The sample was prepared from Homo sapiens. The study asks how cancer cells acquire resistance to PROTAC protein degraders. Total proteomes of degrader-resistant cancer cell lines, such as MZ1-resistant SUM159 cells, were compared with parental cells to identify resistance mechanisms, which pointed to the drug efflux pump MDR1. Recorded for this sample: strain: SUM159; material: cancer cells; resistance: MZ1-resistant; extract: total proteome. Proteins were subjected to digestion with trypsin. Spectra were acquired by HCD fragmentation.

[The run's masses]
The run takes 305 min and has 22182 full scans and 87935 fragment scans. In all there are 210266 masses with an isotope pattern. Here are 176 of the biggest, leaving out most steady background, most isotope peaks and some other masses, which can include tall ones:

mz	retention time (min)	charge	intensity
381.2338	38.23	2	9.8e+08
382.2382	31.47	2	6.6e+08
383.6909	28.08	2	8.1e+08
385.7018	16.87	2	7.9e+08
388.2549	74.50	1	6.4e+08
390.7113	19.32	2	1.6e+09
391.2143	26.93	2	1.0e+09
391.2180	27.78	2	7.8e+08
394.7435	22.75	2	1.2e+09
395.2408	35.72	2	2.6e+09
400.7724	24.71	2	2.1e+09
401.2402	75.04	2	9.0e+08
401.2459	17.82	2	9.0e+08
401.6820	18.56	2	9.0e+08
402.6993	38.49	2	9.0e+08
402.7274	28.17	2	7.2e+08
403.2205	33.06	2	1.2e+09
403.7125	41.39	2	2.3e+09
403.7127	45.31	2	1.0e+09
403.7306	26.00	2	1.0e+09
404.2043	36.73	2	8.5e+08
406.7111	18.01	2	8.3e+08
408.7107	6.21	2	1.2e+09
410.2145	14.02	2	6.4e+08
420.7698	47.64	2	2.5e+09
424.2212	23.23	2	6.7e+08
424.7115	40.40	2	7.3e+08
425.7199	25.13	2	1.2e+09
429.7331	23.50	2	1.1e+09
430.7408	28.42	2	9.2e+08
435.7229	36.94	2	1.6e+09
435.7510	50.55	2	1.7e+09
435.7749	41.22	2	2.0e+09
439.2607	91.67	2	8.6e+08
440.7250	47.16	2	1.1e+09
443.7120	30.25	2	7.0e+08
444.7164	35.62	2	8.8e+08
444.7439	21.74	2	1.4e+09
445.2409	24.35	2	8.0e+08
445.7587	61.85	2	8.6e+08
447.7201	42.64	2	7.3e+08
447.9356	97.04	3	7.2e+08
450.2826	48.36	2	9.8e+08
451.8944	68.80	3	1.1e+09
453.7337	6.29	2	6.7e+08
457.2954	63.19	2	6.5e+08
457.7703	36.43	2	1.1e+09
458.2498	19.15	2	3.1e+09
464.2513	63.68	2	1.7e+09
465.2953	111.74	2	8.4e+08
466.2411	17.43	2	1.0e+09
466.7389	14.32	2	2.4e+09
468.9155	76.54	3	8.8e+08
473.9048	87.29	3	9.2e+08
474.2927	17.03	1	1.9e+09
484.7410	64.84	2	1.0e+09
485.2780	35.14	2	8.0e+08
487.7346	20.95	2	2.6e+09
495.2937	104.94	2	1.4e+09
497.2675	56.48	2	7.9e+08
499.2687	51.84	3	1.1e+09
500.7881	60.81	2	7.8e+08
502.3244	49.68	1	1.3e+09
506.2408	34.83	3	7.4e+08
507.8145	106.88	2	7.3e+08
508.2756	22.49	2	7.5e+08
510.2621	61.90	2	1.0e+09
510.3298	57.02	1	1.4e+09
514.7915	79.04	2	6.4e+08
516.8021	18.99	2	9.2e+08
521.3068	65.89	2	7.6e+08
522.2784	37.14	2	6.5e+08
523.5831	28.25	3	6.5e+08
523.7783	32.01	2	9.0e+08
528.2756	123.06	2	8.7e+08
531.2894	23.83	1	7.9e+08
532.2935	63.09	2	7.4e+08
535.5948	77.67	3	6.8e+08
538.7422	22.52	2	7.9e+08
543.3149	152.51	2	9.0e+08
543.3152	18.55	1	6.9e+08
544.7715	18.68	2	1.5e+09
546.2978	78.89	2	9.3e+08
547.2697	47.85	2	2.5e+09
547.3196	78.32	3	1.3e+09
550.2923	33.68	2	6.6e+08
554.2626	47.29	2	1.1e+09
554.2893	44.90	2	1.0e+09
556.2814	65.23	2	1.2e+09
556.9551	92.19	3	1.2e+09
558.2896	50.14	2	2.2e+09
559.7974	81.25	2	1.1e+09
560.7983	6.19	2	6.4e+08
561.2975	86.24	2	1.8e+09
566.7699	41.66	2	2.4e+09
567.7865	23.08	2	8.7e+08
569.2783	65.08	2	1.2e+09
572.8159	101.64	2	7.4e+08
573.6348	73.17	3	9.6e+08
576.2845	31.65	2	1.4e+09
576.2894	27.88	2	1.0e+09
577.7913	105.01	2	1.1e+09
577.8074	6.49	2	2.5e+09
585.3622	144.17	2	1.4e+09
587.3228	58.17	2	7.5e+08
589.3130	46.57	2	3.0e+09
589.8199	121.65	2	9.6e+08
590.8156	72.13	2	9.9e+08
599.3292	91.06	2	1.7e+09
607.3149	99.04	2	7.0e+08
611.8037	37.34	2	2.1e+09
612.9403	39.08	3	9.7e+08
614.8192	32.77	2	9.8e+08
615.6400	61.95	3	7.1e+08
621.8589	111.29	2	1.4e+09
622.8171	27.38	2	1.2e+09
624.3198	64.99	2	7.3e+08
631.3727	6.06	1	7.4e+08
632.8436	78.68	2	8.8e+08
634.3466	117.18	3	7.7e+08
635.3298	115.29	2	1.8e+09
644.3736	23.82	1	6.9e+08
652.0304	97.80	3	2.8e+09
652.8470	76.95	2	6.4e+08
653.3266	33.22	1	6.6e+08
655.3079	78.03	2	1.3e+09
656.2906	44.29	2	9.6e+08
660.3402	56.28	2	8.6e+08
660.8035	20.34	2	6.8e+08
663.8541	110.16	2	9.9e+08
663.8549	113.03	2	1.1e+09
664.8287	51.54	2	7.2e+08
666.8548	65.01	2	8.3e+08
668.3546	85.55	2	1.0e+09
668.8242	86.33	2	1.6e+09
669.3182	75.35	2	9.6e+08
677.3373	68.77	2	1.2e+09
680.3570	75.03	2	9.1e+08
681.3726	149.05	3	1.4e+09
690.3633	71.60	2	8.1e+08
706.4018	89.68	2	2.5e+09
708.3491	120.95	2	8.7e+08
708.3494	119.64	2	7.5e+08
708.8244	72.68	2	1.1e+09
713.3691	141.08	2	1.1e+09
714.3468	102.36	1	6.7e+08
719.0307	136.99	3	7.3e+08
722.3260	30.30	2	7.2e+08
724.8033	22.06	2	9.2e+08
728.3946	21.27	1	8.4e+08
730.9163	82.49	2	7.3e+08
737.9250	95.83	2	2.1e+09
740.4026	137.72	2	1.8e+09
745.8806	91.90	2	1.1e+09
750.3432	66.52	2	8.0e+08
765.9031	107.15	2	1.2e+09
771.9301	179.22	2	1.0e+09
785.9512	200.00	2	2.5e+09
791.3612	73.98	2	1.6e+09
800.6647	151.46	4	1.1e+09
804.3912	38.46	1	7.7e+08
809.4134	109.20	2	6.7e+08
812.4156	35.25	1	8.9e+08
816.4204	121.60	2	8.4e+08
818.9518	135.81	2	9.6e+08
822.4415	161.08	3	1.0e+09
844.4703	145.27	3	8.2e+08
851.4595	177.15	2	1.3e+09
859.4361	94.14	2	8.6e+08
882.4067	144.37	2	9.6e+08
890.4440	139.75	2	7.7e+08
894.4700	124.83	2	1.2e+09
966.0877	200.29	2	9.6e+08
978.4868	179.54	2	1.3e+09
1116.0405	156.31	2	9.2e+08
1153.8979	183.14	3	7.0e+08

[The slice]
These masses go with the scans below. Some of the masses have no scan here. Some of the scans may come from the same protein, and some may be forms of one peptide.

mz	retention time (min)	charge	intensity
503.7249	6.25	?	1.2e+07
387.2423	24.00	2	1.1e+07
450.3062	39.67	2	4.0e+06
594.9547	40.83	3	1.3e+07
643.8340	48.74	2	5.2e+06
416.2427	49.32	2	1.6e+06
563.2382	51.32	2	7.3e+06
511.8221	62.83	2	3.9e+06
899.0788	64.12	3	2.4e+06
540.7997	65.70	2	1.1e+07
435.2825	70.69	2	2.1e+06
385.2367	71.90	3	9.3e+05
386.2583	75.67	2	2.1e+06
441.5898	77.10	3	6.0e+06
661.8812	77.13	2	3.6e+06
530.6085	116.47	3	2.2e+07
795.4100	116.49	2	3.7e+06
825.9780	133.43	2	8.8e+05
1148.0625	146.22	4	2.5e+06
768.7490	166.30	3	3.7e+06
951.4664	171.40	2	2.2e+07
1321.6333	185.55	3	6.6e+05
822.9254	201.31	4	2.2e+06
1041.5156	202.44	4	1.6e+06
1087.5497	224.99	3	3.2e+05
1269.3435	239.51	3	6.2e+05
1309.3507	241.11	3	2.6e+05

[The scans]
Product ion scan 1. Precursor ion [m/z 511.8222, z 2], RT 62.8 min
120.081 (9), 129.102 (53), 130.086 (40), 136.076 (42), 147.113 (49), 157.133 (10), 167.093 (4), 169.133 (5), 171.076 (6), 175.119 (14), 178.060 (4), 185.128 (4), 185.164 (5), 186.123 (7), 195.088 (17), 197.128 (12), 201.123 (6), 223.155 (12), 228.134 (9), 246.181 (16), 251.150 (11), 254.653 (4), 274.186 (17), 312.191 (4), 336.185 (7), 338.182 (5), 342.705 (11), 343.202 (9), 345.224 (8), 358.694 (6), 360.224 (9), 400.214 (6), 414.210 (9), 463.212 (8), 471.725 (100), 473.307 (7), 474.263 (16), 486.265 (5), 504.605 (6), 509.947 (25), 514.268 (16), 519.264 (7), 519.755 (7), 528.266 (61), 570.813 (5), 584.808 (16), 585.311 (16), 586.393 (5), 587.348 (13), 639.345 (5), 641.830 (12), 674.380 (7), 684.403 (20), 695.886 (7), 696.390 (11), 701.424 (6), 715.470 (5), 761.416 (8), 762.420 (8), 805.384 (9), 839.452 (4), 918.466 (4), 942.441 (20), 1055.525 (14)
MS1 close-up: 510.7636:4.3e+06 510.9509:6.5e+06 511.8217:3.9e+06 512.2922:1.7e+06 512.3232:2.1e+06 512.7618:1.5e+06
Ions assigned: 147.113 -> y1 +K | 715.470 -> y7 | 195.088 -> b2 +GH | 129.102 -> y1-H2O | 130.086 -> y1-NH3 | 167.093 -> a2
Shortlist:
1. GHLSAILAIK: 90%
From: Tumor necrosis factor alpha-induced protein 2 (TNFAIP2, Q03169)

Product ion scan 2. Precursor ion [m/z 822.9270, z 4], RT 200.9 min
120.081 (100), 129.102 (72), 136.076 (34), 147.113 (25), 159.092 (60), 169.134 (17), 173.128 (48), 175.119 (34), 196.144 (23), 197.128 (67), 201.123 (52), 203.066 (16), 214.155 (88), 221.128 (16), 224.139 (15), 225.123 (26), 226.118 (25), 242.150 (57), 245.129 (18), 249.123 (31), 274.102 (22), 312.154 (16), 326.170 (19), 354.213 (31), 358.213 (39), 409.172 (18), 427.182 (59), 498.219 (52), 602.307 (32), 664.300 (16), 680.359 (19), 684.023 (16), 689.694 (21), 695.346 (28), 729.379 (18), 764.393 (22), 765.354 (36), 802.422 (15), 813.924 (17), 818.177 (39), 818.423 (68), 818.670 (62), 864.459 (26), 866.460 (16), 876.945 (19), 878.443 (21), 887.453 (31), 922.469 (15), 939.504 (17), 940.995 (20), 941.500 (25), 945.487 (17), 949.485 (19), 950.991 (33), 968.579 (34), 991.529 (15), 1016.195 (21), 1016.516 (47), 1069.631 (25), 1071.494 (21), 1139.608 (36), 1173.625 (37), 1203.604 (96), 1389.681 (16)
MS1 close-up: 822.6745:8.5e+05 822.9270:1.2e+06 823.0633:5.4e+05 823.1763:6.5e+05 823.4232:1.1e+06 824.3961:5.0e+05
Ions assigned: 175.119 -> y1 +R | 664.300 -> y5 | 765.354 -> y6 +T | 878.443 -> y7 +L | 991.529 -> y8 +L | 1203.604 -> y10 +PD | 602.307 -> y10²⁺ | 1389.681 -> y11 +W | 695.346 -> y11²⁺ | 945.487 -> y15²⁺ | 887.453 -> y22³⁺ | 1016.195 -> y26³⁺ | 242.150 -> b2 +QL | 1139.608 -> y10-CH4SO | 224.139 -> b2-H2O | 225.123 -> b2-NH3 | 312.154 -> b3-NH3 | 427.182 -> b4-NH3 | 498.219 -> b5-NH3 | 764.393 -> b14-H2O²⁺ | 876.945 -> b16-H2O²⁺ | 940.995 -> b17-H2O²⁺ | 941.500 -> b17-NH3²⁺ | 214.155 -> a2 | 818.177 -> p-H2O⁴⁺ | 818.423 -> p-NH3⁴⁺ | 173.128 -> LS-CO internal | 201.123 -> LS internal | 203.066 -> SD internal | 226.118 -> PQ internal | 245.129 -> FP internal | 274.102 -> SDA internal | 326.170 -> PDL internal | 354.213 -> PQK internal | 120.081 -> F immonium | 159.092 -> W immonium | 818.670 -> p-NH3⁴⁺ isotope
Shortlist:
1. QLSDAISIIGREDFPQKWPDLLTEM[+15.9949]VNR picked at isotope +1: 90%
From: Exportin-2 (CSE1L, P55060)

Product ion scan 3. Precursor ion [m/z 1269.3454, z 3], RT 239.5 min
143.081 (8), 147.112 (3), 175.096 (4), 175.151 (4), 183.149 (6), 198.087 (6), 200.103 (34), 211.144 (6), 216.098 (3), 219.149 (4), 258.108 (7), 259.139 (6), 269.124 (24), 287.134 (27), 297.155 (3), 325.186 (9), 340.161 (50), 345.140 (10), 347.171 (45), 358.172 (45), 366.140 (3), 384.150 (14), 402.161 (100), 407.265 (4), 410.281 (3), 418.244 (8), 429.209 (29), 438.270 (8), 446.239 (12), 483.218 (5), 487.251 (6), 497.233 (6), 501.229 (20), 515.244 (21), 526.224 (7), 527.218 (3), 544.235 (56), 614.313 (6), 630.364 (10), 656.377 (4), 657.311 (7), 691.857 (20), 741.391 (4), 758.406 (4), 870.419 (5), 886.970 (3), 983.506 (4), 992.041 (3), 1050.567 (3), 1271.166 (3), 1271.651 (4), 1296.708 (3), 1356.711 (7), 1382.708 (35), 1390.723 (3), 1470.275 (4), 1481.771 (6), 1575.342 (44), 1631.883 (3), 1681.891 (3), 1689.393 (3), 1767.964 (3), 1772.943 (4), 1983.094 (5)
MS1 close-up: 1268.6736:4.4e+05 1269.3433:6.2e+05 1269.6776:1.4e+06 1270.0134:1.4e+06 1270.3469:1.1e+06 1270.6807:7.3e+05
Ions assigned: none
Shortlist: not identified

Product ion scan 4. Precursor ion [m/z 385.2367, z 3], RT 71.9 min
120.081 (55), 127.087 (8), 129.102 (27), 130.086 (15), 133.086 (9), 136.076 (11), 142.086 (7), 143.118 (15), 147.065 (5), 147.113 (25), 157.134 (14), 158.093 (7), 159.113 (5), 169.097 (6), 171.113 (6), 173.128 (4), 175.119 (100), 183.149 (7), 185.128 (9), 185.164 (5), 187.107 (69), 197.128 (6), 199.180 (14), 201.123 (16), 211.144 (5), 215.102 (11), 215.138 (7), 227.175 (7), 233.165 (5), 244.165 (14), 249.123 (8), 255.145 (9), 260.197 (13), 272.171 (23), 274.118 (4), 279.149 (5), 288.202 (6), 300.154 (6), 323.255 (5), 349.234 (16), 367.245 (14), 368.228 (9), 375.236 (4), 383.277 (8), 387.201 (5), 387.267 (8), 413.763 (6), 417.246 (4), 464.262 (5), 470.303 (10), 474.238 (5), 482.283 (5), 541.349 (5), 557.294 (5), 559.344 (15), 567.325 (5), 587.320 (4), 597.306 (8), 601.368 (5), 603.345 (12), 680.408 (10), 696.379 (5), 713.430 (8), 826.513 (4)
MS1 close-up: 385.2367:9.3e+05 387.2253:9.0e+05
Ions assigned: 147.113 -> y1 +K | 260.197 -> y2 +L | 713.430 -> y6 | 826.513 -> y7 +L | 413.763 -> y7²⁺ | 470.303 -> y8²⁺ +L | 215.102 -> b2 +DV | 129.102 -> y1-H2O | 130.086 -> y1-NH3 | 187.107 -> a2
Shortlist:
1. DVLLARPELK: 99%
From: Putative pre-mRNA-splicing factor ATP-dependent RNA helicase DHX32 (DHX32, Q7L7V1)

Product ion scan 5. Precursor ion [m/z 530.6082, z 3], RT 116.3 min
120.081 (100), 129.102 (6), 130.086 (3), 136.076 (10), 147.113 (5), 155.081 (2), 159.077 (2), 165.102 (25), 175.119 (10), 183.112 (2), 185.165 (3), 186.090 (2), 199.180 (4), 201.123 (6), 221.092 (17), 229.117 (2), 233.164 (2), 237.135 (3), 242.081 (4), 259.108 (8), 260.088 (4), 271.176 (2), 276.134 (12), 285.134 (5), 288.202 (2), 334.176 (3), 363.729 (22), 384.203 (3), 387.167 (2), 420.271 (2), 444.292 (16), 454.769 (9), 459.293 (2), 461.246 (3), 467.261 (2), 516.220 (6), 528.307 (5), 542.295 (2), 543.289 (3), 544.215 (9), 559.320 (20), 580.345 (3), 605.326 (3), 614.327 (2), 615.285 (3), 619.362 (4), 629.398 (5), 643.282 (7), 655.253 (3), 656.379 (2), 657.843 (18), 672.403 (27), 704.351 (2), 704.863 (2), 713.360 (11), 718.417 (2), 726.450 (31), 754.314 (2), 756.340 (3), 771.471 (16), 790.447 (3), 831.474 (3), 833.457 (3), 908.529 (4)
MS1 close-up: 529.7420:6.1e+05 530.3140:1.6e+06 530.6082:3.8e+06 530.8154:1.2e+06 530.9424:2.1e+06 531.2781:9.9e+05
Ions assigned: 175.119 -> y1 +R | 288.202 -> y2 +L | 444.292 -> y4 +GV | 559.320 -> y5 +N[+0.9840] | 672.403 -> y6 +I | 771.471 -> y7 +V | 908.529 -> y8 +H | 454.769 -> y8²⁺ | 528.307 -> y9²⁺ +F | 614.327 -> y11²⁺ +GD | 657.843 -> y12²⁺ +S | 276.134 -> b2 +FQ | 271.176 -> y2-NH3 | 542.295 -> y5-NH3 | 605.326 -> y11-H2O²⁺ | 713.360 -> y13-NH3²⁺ | 259.108 -> b2-NH3 | 201.123 -> IN[+0.9840]-CO internal | 229.117 -> IN[+0.9840] internal | 237.135 -> HV internal | 260.088 -> SGD internal | 285.134 -> FH internal | 384.203 -> FHV internal | 120.081 -> F immonium
Shortlist:
1. FQSGDFHVIN[+0.9840]GVLR: 99%
From: Exportin-2 (CSE1L, P55060)

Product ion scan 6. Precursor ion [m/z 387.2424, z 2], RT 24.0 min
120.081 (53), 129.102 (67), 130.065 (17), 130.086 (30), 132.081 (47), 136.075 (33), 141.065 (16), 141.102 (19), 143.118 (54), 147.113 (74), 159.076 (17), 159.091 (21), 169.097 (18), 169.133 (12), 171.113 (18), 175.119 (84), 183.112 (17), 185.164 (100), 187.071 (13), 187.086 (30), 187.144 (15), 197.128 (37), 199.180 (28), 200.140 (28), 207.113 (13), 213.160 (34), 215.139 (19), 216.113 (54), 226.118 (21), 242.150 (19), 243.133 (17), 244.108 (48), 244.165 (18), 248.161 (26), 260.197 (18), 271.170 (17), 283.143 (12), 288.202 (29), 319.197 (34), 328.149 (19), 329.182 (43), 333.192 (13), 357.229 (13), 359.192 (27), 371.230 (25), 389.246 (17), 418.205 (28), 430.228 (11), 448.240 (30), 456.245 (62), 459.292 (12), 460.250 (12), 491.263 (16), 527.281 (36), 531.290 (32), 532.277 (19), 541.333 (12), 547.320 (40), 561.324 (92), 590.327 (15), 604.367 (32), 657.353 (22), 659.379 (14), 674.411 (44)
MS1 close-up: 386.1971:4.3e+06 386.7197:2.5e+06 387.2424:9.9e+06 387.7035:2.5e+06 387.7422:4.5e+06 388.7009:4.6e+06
Ions assigned: 147.113 -> y1 +K | 248.161 -> y2 +T | 319.197 -> y3 +A | 448.240 -> y4 +E | 561.324 -> y5 +I | 674.411 -> y6 +L | 213.160 -> b2 +VL | 129.102 -> y1-H2O | 130.086 -> y1-NH3 | 430.228 -> y4-H2O | 216.113 -> y4-NH3²⁺ | 185.164 -> a2
Shortlist:
1. VLIEATK: 99%
From: Armadillo repeat-containing protein 6 (ARMC6, Q6NXE6)

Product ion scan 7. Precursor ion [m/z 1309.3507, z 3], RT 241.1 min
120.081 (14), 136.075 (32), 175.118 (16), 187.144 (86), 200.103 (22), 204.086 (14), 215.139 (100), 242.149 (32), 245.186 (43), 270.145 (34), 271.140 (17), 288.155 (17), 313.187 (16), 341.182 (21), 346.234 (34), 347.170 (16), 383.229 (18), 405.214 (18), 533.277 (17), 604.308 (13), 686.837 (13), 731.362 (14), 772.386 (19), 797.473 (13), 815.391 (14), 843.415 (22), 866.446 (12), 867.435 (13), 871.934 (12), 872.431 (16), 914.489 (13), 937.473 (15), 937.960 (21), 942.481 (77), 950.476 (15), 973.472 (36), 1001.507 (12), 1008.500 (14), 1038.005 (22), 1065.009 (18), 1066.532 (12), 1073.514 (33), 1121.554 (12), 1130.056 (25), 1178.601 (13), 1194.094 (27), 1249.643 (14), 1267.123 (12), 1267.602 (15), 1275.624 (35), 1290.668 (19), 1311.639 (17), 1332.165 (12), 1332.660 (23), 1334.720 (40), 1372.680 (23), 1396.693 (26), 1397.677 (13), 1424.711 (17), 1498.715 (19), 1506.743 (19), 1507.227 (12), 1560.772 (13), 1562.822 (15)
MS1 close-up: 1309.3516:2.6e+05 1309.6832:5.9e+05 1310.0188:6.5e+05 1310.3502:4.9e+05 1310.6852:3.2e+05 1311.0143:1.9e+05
Ions assigned: 245.186 -> y2 +LL | 346.234 -> y3 +T | 843.415 -> b8 | 942.481 -> b9 +V | 1372.680 -> b13 | 686.837 -> b13²⁺ | 1560.772 -> b15 +ST | 937.960 -> b18²⁺ +SLN | 973.472 -> b19²⁺ +A | 1038.005 -> b20²⁺ +E | 1073.514 -> b21²⁺ +A | 1130.056 -> b22²⁺ +L | 1194.094 -> b23²⁺ +Q | 1275.624 -> b24²⁺ +Y | 1332.165 -> b25²⁺ +L | 1424.711 -> b27²⁺ +QG | 815.391 -> b16-H2O²⁺ | 871.934 -> b17-H2O²⁺ | 872.431 -> b17-NH3²⁺ | 1065.009 -> b21-NH3²⁺ | 1121.554 -> b22-NH3²⁺ | 1267.123 -> b24-NH3²⁺ | 914.489 -> a9 | 270.145 -> VST-H2O internal | 271.140 -> QAA internal | 288.155 -> VST internal | 313.187 -> ALQ internal | 405.214 -> LQY internal | 136.075 -> Y immonium | 1332.660 -> b25²⁺ isotope
Shortlist:
1. LSTAC[+57.0215]PGRVPSM[+15.9949]VSTSLNAEALQYLQGYLQAASVTLL: 90%
From: Exportin-2 (CSE1L, P55060)

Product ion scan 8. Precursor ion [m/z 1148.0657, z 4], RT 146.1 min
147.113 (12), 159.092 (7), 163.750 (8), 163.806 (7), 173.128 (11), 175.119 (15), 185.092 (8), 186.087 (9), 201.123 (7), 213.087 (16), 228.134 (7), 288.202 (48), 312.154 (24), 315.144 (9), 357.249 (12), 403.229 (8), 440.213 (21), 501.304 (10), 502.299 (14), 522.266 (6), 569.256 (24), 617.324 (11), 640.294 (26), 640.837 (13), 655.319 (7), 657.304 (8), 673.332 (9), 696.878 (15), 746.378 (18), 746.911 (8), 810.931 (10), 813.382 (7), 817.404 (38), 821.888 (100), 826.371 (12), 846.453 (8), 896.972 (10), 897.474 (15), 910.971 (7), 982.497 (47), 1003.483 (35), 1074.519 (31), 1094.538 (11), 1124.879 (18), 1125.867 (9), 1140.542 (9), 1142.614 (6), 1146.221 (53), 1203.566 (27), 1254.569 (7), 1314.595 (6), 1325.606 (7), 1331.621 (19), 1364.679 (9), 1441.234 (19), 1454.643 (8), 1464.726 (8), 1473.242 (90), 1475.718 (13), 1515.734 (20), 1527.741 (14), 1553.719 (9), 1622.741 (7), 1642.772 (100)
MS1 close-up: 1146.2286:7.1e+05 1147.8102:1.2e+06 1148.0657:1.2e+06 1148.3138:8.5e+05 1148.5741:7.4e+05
Ions assigned: none
Shortlist: unknown

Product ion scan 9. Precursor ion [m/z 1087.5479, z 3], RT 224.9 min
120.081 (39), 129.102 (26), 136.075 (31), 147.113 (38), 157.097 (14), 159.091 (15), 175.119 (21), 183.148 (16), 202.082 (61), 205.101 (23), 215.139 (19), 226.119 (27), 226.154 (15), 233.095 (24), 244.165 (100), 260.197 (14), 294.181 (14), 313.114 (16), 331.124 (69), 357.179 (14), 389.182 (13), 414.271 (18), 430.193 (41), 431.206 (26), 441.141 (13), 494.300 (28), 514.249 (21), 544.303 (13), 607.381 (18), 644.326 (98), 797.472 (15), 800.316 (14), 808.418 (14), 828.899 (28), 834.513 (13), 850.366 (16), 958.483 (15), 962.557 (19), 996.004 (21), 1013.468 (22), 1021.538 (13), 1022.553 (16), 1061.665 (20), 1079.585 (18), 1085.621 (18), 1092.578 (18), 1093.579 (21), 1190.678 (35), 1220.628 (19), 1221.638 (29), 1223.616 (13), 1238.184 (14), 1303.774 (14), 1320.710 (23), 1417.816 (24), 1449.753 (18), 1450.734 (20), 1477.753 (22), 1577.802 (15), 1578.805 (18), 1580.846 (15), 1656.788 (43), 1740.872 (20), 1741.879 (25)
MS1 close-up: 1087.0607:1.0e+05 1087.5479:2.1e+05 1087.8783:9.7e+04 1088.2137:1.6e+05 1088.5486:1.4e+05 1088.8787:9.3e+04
Ions assigned: 147.113 -> y1 +K | 644.326 -> y6 | 958.483 -> y9 +SNL | 1656.788 -> y14 | 828.899 -> y14²⁺ | 215.139 -> b2 +IT | 544.303 -> b5 +SEI | 129.102 -> y1-H2O | 389.182 -> M[+15.9949]QL internal | 120.081 -> F immonium | 136.075 -> Y immonium
Shortlist:
1. ITSEISPELFM[+15.9949]QLVPQYYFSNLPPSESK: 90%
From: Putative pre-mRNA-splicing factor ATP-dependent RNA helicase DHX32 (DHX32, Q7L7V1)

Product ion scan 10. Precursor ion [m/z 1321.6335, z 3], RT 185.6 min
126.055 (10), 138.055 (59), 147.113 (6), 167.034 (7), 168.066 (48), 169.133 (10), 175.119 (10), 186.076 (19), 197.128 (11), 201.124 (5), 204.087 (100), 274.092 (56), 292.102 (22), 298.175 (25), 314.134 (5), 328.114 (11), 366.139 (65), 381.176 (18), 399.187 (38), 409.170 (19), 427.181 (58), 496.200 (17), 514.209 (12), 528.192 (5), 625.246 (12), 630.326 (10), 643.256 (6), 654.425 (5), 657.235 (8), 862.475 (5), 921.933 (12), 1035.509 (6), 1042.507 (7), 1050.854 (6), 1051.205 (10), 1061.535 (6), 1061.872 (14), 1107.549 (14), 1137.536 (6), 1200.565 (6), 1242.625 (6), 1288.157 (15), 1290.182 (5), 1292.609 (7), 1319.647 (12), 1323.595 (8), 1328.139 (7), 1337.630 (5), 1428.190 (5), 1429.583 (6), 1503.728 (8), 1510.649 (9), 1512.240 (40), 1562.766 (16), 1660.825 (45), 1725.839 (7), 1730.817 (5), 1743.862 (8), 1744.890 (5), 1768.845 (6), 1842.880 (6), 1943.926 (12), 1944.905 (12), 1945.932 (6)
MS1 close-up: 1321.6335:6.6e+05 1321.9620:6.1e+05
Ions assigned: 147.113 -> y1 +K | 1337.630 -> y11 | 1842.880 -> y16 | 921.933 -> y16²⁺ | 1035.509 -> y18²⁺ +VQ | 1200.565 -> y21²⁺ +QSD | 1292.609 -> y23²⁺ +AL | 1328.139 -> y24²⁺ +A | 1428.190 -> y26²⁺ +SL | 1512.240 -> y28²⁺ +PA | 1562.766 -> y29²⁺ +T | 1660.825 -> y31²⁺ +PV | 1768.845 -> y33²⁺ +SE | 328.114 -> b3 +[-17.0265]-QDT | 427.181 -> b4 +V | 514.209 -> b5 +S | 643.256 -> b6 +E | 1503.728 -> y28-NH3²⁺ | 409.170 -> b4-H2O | 496.200 -> b5-H2O | 625.246 -> b6-H2O | 399.187 -> a4 | 298.175 -> PVT internal | 314.134 -> SEP internal
Shortlist:
1. [-17.0265]-QDTVSEPVTPASLAALQSDVQPVGHDYVEEVRNDEGK: 90%
From: Zinc finger RNA-binding protein (ZFR, Q96KR1)

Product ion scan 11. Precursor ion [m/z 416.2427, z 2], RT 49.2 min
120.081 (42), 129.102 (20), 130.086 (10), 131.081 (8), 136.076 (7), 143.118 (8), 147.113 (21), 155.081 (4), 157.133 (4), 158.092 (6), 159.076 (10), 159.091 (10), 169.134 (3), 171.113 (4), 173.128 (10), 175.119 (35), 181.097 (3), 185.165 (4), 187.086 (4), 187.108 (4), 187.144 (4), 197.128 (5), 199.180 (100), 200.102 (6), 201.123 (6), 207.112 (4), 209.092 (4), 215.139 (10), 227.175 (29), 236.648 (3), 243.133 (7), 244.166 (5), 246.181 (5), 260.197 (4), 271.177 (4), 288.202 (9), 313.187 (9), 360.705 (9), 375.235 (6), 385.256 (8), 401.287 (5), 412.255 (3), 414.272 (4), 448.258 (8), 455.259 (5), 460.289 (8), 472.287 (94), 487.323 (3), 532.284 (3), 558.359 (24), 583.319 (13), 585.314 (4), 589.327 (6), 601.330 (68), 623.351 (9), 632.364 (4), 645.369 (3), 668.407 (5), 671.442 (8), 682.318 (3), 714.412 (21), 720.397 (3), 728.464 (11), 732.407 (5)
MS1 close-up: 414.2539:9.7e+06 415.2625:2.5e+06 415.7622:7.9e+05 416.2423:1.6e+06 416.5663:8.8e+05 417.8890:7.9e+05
Ions assigned: 175.119 -> y1 +R | 288.202 -> y2 +L | 385.256 -> y3 +P | 645.369 -> y5 +LM[+15.9949] | 732.407 -> y6 +S | 187.108 -> b2 +VS | 158.092 -> y1-NH3 | 271.177 -> y2-NH3 | 668.407 -> y6-CH4SO
Shortlist:
1. VSLM[+15.9949]PLR: 90%
2. YVPPSLR: 5%
Another sequence also explains some of the peaks.
From: Autophagy-related protein 2 homolog A (ATG2A, Q2TAZ0) (or a close relative)

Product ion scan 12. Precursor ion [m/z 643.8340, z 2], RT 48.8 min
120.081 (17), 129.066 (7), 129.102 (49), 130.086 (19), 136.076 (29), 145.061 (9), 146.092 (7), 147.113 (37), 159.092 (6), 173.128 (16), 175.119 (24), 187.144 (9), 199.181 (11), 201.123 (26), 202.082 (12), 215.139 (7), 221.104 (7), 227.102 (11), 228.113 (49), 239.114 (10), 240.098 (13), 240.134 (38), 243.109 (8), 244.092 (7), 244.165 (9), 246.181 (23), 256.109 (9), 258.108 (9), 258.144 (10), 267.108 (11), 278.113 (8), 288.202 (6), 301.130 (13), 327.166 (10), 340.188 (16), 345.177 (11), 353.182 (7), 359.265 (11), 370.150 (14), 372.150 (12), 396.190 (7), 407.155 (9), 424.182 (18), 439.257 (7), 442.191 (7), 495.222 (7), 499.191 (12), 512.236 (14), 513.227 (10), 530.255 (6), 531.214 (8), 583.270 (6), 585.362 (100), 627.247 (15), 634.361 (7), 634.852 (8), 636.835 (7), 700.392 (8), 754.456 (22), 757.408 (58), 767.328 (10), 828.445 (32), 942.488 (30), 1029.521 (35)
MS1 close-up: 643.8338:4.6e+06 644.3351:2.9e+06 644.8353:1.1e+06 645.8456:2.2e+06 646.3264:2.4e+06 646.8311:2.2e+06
Ions assigned: 147.113 -> y1 +K | 246.181 -> y2 +V | 359.265 -> y3 +I | 585.362 -> y5 +PE | 700.392 -> y6 +D | 757.408 -> y7 +G | 828.445 -> y8 +A | 942.488 -> y9 +N | 1029.521 -> y10 +S | 145.061 -> b2 +GS | 258.144 -> b3 +L | 345.177 -> b4 +S | 530.255 -> b6 +NA | 129.102 -> y1-H2O | 130.086 -> y1-NH3 | 240.134 -> b3-H2O | 327.166 -> b4-H2O | 442.191 -> b5-NH3 | 513.227 -> b6-NH3 | 129.066 -> AG internal | 173.128 -> SL-CO internal | 201.123 -> SL internal | 202.082 -> SN internal | 227.102 -> PE internal | 243.109 -> NAG internal | 244.092 -> AGD internal | 340.188 -> PEI internal | 439.257 -> PEIV internal
Shortlist:
1. GSLSNAGDPEIVK: 99%
From: Nardilysin (NRDC, O43847)

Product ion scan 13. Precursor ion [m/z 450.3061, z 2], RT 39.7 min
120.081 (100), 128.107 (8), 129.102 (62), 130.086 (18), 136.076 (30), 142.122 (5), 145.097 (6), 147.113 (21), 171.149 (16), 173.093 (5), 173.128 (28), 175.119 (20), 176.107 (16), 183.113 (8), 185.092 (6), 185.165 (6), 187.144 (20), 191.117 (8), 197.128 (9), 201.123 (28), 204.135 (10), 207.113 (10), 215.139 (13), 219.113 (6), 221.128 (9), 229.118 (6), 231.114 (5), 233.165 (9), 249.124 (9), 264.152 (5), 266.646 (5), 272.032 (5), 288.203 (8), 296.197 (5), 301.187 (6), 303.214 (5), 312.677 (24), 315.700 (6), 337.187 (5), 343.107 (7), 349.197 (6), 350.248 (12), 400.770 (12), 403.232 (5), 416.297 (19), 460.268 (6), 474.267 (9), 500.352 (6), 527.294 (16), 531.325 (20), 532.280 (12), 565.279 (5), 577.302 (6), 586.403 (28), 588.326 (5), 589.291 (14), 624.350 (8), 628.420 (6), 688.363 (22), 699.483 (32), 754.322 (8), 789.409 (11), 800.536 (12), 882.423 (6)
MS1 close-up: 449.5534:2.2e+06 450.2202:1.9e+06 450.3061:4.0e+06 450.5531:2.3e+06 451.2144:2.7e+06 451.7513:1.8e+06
Ions assigned: 147.113 -> y1 +K | 303.214 -> y2 +R | 416.297 -> y3 +I | 586.403 -> y5 +GL | 699.483 -> y6 +L | 350.248 -> y6²⁺ | 800.536 -> y7 +T | 400.770 -> y7²⁺ | 201.123 -> b2 +VT | 129.102 -> y1-H2O | 130.086 -> y1-NH3 | 183.113 -> b2-H2O | 296.197 -> b3-H2O | 173.128 -> a2
Shortlist:
1. VTLGLIRK: 99%
From: Exosome complex component RRP40 (EXOSC3, Q9NQT5)

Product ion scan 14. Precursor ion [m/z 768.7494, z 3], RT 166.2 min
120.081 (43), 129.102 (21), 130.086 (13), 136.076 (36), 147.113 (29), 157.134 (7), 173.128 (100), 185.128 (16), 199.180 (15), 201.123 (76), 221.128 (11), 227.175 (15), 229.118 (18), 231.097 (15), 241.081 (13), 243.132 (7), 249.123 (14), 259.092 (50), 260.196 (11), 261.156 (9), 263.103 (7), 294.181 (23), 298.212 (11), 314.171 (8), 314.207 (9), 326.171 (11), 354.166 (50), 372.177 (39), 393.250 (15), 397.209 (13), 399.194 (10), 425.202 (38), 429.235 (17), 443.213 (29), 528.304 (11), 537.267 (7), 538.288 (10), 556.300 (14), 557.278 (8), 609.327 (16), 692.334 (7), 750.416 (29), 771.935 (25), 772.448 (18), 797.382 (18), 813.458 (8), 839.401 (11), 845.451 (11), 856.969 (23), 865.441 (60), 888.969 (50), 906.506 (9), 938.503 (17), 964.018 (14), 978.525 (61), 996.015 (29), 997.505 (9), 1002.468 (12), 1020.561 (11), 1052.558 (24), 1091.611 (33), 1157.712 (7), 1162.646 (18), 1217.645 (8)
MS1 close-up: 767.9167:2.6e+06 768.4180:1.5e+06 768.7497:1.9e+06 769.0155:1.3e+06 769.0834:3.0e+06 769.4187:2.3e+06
Ions assigned: 147.113 -> y1 +K | 260.196 -> y2 +I | 1157.712 -> y10 | 771.935 -> y14²⁺ | 845.451 -> y15²⁺ +M[+15.9949] | 888.969 -> y16²⁺ +S | 938.503 -> y17²⁺ +V | 996.015 -> y18²⁺ +D | 1052.558 -> y19²⁺ +L | 201.123 -> b2 +SI | 314.207 -> b3 +L | 429.235 -> b4 +D | 528.304 -> b5 +V | 129.102 -> y1-H2O | 130.086 -> y1-NH3 | 813.458 -> y15-CH4SO²⁺ | 856.969 -> y16-CH4SO²⁺ | 906.506 -> y17-CH4SO²⁺ | 964.018 -> y18-CH4SO²⁺ | 1020.561 -> y19-CH4SO²⁺ | 173.128 -> a2 | 120.081 -> F immonium
Shortlist:
1. SILDVSM[+15.9949]GAQEPSRPLFSLIK: 90%
From: Tumor necrosis factor alpha-induced protein 2 (TNFAIP2, Q03169)

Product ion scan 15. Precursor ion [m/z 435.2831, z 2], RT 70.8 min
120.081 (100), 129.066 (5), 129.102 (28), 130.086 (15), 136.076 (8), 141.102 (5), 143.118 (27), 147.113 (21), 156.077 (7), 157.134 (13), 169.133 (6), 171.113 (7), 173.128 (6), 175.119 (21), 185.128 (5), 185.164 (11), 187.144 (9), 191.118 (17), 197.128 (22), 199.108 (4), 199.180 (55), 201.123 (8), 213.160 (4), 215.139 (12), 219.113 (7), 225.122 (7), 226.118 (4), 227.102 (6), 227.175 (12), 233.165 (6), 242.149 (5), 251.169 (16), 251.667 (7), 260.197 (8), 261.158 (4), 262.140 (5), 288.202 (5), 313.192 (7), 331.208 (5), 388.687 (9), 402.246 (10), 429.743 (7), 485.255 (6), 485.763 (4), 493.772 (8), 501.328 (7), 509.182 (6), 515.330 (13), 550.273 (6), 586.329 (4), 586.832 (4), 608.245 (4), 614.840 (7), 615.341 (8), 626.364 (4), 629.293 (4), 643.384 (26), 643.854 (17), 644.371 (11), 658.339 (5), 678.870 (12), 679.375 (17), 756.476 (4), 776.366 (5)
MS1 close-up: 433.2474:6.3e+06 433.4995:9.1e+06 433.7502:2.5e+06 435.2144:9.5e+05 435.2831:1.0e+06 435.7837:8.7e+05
Ions assigned: 175.119 -> y1 +R | 331.208 -> y3 +GV | 402.246 -> y4 +A | 515.330 -> y5 +L | 643.384 -> y6 +Q | 756.476 -> y7 +L | 227.175 -> b2 +LL | 626.364 -> y6-NH3 | 199.180 -> a2 | 242.149 -> LAG internal
Shortlist:
1. LLQLAGVR: 99%
From: Autophagy-related protein 2 homolog A (ATG2A, Q2TAZ0)

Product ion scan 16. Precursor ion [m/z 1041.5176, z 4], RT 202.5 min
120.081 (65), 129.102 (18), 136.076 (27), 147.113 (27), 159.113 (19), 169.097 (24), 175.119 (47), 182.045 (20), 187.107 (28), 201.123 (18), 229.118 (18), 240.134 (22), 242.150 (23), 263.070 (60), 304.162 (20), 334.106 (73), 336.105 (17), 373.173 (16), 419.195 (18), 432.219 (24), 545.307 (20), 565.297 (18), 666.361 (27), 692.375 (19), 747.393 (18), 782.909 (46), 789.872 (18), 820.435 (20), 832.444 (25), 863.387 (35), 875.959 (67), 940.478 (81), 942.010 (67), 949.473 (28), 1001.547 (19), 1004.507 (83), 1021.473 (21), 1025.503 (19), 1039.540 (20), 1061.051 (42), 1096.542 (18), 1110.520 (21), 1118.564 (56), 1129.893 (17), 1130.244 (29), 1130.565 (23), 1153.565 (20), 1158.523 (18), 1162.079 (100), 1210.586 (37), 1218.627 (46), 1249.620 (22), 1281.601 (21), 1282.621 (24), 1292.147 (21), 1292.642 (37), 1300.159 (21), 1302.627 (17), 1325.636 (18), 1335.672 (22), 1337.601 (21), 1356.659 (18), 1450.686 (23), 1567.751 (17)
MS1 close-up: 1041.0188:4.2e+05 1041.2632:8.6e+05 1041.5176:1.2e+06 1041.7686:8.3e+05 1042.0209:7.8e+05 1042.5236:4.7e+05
Ions assigned: 175.119 -> y1 +R | 747.393 -> y13²⁺ | 782.909 -> y14²⁺ +A | 832.444 -> y15²⁺ +V | 875.959 -> y16²⁺ +S | 940.478 -> y17²⁺ +E | 1004.507 -> y18²⁺ +Q | 1061.051 -> y19²⁺ +L | 1118.564 -> y20²⁺ +D | 1162.079 -> y21²⁺ +S | 1218.627 -> y22²⁺ +L | 1292.147 -> y23²⁺ +M[+15.9949] | 1129.893 -> y30³⁺ | 1325.636 -> y36³⁺ | 187.107 -> b2 +VS | 373.173 -> b4 +AD | 1337.601 -> b13 | 1450.686 -> b14 +L | 789.872 -> b15²⁺ +Q | 863.387 -> b16²⁺ +M[+15.9949] | 692.375 -> y6-H2O | 1153.565 -> y21-NH3²⁺ | 169.097 -> b2-H2O | 240.134 -> b3-H2O | 159.113 -> a2 | 201.123 -> LS internal | 229.118 -> DI internal | 242.150 -> LQ internal | 136.076 -> Y immonium | 1292.642 -> y23²⁺ isotope
Shortlist:
1. VSADGSQEPTHDILQM[+15.9949]LSDLQESVASSRPQEVSAYLTR picked at isotope +2: 90%
From: Armadillo repeat-containing protein 6 (ARMC6, Q6NXE6)

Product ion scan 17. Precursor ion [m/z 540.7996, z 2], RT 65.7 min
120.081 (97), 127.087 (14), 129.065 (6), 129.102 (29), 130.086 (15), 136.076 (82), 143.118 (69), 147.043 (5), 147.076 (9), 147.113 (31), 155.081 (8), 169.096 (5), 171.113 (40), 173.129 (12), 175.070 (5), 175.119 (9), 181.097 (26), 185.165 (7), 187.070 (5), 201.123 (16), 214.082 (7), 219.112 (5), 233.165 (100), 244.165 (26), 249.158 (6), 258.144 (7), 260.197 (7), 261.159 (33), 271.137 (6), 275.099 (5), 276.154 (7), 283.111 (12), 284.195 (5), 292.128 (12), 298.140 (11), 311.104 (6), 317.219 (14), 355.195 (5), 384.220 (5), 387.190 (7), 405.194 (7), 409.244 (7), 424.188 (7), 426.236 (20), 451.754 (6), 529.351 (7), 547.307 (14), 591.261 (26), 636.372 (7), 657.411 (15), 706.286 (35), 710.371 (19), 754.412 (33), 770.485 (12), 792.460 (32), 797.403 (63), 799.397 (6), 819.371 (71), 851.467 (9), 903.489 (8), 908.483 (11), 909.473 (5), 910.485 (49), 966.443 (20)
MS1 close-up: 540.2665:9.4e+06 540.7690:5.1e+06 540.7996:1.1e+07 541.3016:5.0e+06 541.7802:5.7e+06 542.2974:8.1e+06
Ions assigned: 147.113 -> y1 +K | 260.197 -> y2 +L | 317.219 -> y3 +G | 547.307 -> y5 +TE | 710.371 -> y6 +Y | 797.403 -> y7 +S | 910.485 -> y8 +I | 171.113 -> b2 +AV | 284.195 -> b3 +I | 129.102 -> y1-H2O | 130.086 -> y1-NH3 | 143.118 -> a2 | 136.076 -> Y immonium
Shortlist:
1. AVISYTEGLK: 99%
From: Tetratricopeptide repeat protein 4 (TTC4, O95801)
Looks chimeric with: LFLDGEEEK (2+), giving 261.159 -> b2 | 276.154 -> y2 | 405.194 -> y3 | 591.261 -> y5 | 706.286 -> y6 | 819.371 -> y7 | 966.443 -> y8

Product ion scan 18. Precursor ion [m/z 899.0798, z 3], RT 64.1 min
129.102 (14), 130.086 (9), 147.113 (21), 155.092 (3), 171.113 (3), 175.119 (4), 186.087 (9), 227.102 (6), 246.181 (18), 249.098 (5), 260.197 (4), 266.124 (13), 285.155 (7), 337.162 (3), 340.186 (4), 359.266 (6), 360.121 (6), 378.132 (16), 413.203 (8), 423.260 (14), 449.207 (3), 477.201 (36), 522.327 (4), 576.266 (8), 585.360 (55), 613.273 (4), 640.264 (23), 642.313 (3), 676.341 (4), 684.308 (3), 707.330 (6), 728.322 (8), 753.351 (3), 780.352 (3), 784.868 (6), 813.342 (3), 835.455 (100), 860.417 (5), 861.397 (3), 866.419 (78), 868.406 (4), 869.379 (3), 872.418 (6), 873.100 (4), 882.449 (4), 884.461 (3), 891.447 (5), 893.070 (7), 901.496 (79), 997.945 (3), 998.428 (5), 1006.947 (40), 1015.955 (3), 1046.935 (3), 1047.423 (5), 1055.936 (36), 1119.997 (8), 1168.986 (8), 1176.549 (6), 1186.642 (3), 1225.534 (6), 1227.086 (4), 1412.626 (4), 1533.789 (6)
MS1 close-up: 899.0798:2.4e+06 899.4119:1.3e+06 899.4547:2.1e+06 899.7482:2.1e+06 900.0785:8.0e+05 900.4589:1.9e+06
Ions assigned: 147.113 -> y1 +K | 246.181 -> y2 +V | 359.266 -> y3 +I | 585.360 -> y5 +PE | 171.113 -> b2 +LG | 998.428 -> b19²⁺ | 1055.936 -> b20²⁺ +D | 1168.986 -> b22²⁺ +PE | 1225.534 -> b23²⁺ +I | 129.102 -> y1-H2O | 130.086 -> y1-NH3 | 884.461 -> y17-NH3²⁺ | 728.322 -> b14-H3PO4²⁺ | 784.868 -> b15-H3PO4²⁺ | 1006.947 -> b20-H3PO4²⁺ | 1046.935 -> b20-H2O²⁺ | 1047.423 -> b20-NH3²⁺ | 1119.997 -> b22-H3PO4²⁺ | 1176.549 -> b23-H3PO4²⁺ | 866.419 -> p-H3PO4³⁺ | 893.070 -> p-H2O³⁺ | 186.087 -> NA internal | 227.102 -> PE internal | 340.186 -> PEI internal
Shortlist:
1. LGADES[+79.9663]EEEGRRGSLSNAGDPEIVK: 40%
2. LGADESEEEGRRGS[+79.9663]LSNAGDPEIVK: 35%
The fragments leave the site open.
From: Nardilysin (NRDC, O43847), if the peptide is right

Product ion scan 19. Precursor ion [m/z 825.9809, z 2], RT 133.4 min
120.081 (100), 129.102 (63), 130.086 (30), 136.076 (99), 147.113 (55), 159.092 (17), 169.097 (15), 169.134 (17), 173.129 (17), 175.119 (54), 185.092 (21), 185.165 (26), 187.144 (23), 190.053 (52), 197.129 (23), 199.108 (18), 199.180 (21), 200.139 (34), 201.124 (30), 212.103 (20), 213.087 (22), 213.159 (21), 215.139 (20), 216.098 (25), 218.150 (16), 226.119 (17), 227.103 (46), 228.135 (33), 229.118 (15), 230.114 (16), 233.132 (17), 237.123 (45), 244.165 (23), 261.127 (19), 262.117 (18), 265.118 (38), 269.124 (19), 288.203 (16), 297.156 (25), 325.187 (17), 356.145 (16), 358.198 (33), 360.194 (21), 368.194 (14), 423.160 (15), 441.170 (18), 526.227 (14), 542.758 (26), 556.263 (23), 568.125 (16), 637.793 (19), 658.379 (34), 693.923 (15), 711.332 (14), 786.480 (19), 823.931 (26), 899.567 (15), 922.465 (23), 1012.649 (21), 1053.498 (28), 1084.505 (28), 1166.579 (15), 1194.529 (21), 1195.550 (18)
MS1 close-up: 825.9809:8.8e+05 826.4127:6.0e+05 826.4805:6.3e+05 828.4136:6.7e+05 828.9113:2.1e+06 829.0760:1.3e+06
Ions assigned: 147.113 -> y1 +K | 218.150 -> y2 +A | 658.379 -> y6 | 786.480 -> y7 +K | 899.567 -> y8 +I | 1012.649 -> y9 +L | 693.923 -> y12²⁺ +FNI | 265.118 -> b2 +TY | 526.227 -> b4 +FN | 129.102 -> y1-H2O | 130.086 -> y1-NH3 | 200.139 -> y2-H2O | 201.124 -> y2-NH3 | 237.123 -> a2 | 120.081 -> F immonium | 136.076 -> Y immonium
Shortlist:
1. TYFNILIKPETLAK: 99%
From: Nardilysin (NRDC, O43847)

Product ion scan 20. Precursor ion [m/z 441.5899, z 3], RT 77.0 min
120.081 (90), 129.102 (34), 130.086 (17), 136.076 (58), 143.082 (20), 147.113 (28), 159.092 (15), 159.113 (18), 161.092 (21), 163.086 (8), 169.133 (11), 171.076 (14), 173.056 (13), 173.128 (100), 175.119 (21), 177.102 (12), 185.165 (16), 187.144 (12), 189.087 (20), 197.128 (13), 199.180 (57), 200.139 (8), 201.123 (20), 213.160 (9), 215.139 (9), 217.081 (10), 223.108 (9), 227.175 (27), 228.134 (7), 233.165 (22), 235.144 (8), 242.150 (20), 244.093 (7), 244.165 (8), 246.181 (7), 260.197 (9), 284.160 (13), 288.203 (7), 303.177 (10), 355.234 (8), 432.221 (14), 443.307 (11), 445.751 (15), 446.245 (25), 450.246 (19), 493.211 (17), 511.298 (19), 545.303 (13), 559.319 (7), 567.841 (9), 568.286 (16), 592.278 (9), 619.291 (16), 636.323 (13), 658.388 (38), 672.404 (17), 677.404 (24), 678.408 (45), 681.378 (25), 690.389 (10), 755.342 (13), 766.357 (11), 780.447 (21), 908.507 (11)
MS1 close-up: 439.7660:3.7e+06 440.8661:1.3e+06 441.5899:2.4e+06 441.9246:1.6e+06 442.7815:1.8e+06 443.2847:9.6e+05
Ions assigned: 175.119 -> y1 +R | 303.177 -> y2 +Q | 681.378 -> y5 +LQH | 780.447 -> y6 +V | 908.507 -> y7 +Q | 511.298 -> y8²⁺ +L | 567.841 -> y9²⁺ +L | 189.087 -> b2 +ST | 446.245 -> y7-NH3²⁺ | 171.076 -> b2-H2O | 284.160 -> b3-H2O | 161.092 -> a2
Shortlist:
1. STLLQVLQHQR: 99%
From: Tetratricopeptide repeat protein 4 (TTC4, O95801)

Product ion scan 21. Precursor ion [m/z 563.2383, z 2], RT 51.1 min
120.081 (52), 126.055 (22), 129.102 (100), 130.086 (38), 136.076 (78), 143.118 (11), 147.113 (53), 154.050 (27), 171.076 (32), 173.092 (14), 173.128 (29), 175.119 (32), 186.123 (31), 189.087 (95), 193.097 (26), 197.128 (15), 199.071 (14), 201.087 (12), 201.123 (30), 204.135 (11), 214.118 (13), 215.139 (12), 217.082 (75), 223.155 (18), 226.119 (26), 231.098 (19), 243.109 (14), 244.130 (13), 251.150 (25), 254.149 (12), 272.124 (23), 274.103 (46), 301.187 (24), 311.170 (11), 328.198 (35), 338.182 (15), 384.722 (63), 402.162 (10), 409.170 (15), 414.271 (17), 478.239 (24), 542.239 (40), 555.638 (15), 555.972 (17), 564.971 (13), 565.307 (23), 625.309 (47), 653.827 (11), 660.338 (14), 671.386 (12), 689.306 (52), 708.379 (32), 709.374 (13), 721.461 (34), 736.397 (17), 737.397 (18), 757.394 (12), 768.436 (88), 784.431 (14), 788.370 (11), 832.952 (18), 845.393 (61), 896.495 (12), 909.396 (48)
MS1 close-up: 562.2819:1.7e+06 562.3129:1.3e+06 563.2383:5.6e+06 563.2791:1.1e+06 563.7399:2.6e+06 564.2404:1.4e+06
Ions assigned: 175.119 -> y1 +R | 338.182 -> y2 +Y | 542.239 -> y4 +GM[+15.9949] | 689.306 -> y5 +F | 909.396 -> y7 +GY | 217.082 -> b2 +SE | 274.103 -> b3 +G | 478.239 -> y4-CH4SO | 625.309 -> y5-CH4SO | 788.370 -> y6-CH4SO | 845.393 -> y7-CH4SO | 199.071 -> b2-H2O | 189.087 -> a2 | 120.081 -> F immonium | 136.076 -> Y immonium
Shortlist:
1. SEGYFGM[+15.9949]YR: 99%
From: Mitochondrial glutamate carrier 1 (SLC25A22, Q9H936)

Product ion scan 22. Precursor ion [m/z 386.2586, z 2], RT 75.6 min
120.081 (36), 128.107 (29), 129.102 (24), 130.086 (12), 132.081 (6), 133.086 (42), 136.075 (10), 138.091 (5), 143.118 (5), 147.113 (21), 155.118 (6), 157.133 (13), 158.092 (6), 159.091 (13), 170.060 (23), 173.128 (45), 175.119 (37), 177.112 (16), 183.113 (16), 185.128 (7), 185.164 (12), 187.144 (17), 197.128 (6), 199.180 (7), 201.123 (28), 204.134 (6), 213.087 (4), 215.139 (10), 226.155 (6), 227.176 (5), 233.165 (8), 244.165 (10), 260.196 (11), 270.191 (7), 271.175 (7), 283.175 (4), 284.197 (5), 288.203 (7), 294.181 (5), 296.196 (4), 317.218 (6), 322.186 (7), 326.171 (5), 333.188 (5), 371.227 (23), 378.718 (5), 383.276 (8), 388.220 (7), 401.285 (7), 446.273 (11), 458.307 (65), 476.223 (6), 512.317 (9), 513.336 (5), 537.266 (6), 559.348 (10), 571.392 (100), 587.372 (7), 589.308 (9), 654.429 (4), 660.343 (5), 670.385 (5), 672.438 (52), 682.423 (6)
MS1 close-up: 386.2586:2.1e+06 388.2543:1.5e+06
Against scan 13, the neutral mass is about 128.10 Da lighter. The peaks in common include that scan's b2. Shifted by that mass: that scan's y2 to 175.119 (y1 here), y3 to 288.203 (y2 here), y5 to 458.307 (y4 here), y6 to 571.392 (y5 here), y7 to 672.438 (y6 here).
Ions assigned: 175.119 -> y1 +R | 288.203 -> y2 +I | 401.285 -> y3 +L | 458.307 -> y4 +G | 571.392 -> y5 +L | 672.438 -> y6 +T | 201.123 -> b2 +VT | 371.227 -> b4 +LG | 158.092 -> y1-NH3 | 270.191 -> y2-H2O | 271.175 -> y2-NH3 | 383.276 -> y3-H2O | 654.429 -> y6-H2O | 183.113 -> b2-H2O | 296.196 -> b3-H2O | 173.128 -> a2 | 187.144 -> TL-CO internal | 197.128 -> TL-H2O internal | 199.180 -> LI-CO internal | 215.139 -> TL internal | 227.176 -> LI internal | 284.197 -> LGL internal
Shortlist:
1. VTLGLIR: 99%
From: Exosome complex component RRP40 (EXOSC3, Q9NQT5)

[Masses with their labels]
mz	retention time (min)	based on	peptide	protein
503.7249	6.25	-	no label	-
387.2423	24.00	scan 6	VLIEATK	ARMC6
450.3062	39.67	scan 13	VTLGLIRK	EXOSC3
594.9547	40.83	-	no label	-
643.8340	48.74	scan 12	GSLSNAGDPEIVK	NRDC
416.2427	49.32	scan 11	VSLM[+15.9949]PLR	ATG2A (or a close relative)
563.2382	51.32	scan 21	SEGYFGM[+15.9949]YR	SLC25A22
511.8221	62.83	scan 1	GHLSAILAIK	TNFAIP2
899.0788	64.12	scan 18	LGADES[+79.9663]EEEGRRGSLSNAGDPEIVK (only a guess)	NRDC, if the peptide is right
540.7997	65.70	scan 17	AVISYTEGLK	TTC4
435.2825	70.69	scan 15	LLQLAGVR	ATG2A
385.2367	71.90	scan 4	DVLLARPELK	DHX32
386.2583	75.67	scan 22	VTLGLIR	EXOSC3
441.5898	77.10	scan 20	STLLQVLQHQR	TTC4
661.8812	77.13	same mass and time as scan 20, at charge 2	STLLQVLQHQR	TTC4
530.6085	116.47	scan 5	FQSGDFHVIN[+0.9840]GVLR	CSE1L
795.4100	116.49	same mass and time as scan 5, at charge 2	FQSGDFHVIN[+0.9840]GVLR	CSE1L
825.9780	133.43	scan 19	TYFNILIKPETLAK	NRDC
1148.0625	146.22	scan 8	no label	-
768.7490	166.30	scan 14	SILDVSM[+15.9949]GAQEPSRPLFSLIK	TNFAIP2
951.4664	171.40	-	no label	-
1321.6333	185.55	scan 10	[-17.0265]-QDTVSEPVTPASLAALQSDVQPVGHDYVEEVRNDEGK	ZFR
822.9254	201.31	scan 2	QLSDAISIIGREDFPQKWPDLLTEM[+15.9949]VNR picked at isotope +1	CSE1L
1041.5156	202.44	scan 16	VSADGSQEPTHDILQM[+15.9949]LSDLQESVASSRPQEVSAYLTR picked at isotope +2	ARMC6
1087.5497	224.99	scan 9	ITSEISPELFM[+15.9949]QLVPQYYFSNLPPSESK	DHX32
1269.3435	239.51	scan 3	no label	-
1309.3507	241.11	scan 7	LSTAC[+57.0215]PGRVPSM[+15.9949]VSTSLNAEALQYLQGYLQAASVTLL	CSE1L

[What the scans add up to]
- Scans 1 and 14: 2 peptides of Tumor necrosis factor alpha-induced protein 2 (TNFAIP2, Q03169). These scans cover residues 610-619 and 632-652 of its 654 residues.
- Scans 2, 5 and 7: 3 peptides of Exportin-2 (CSE1L, P55060). These scans cover residues 110-151 and 935-971 of its 971 residues.
- Scans 4 and 9: 2 peptides of Putative pre-mRNA-splicing factor ATP-dependent RNA helicase DHX32 (DHX32, Q7L7V1). These scans cover residues 203-212 and 680-707 of its 743 residues.
- Scans 6 and 16: 2 peptides of Armadillo repeat-containing protein 6 (ARMC6, Q6NXE6). These scans cover residues 79-116 and 278-284 of its 501 residues.
- Scans 11 and 15: 2 peptides of Autophagy-related protein 2 homolog A (ATG2A, Q2TAZ0). These scans cover residues 226-233 and 1580-1586 of its 1938 residues. 1 of the peptides could also come from a close relative.
- Scans 12 and 19: 2 peptides of Nardilysin (NRDC, O43847). These scans cover residues 93-105 and 801-814 of its 1151 residues. Scan 18 may belong here too.
- Scans 13 and 22: 2 peptides of Exosome complex component RRP40 (EXOSC3, Q9NQT5). These scans cover residues 202-209 of its 275 residues.
- Scans 17 and 20: 2 peptides of Tetratricopeptide repeat protein 4 (TTC4, O95801). These scans cover residues 98-107 and 344-354 of its 387 residues.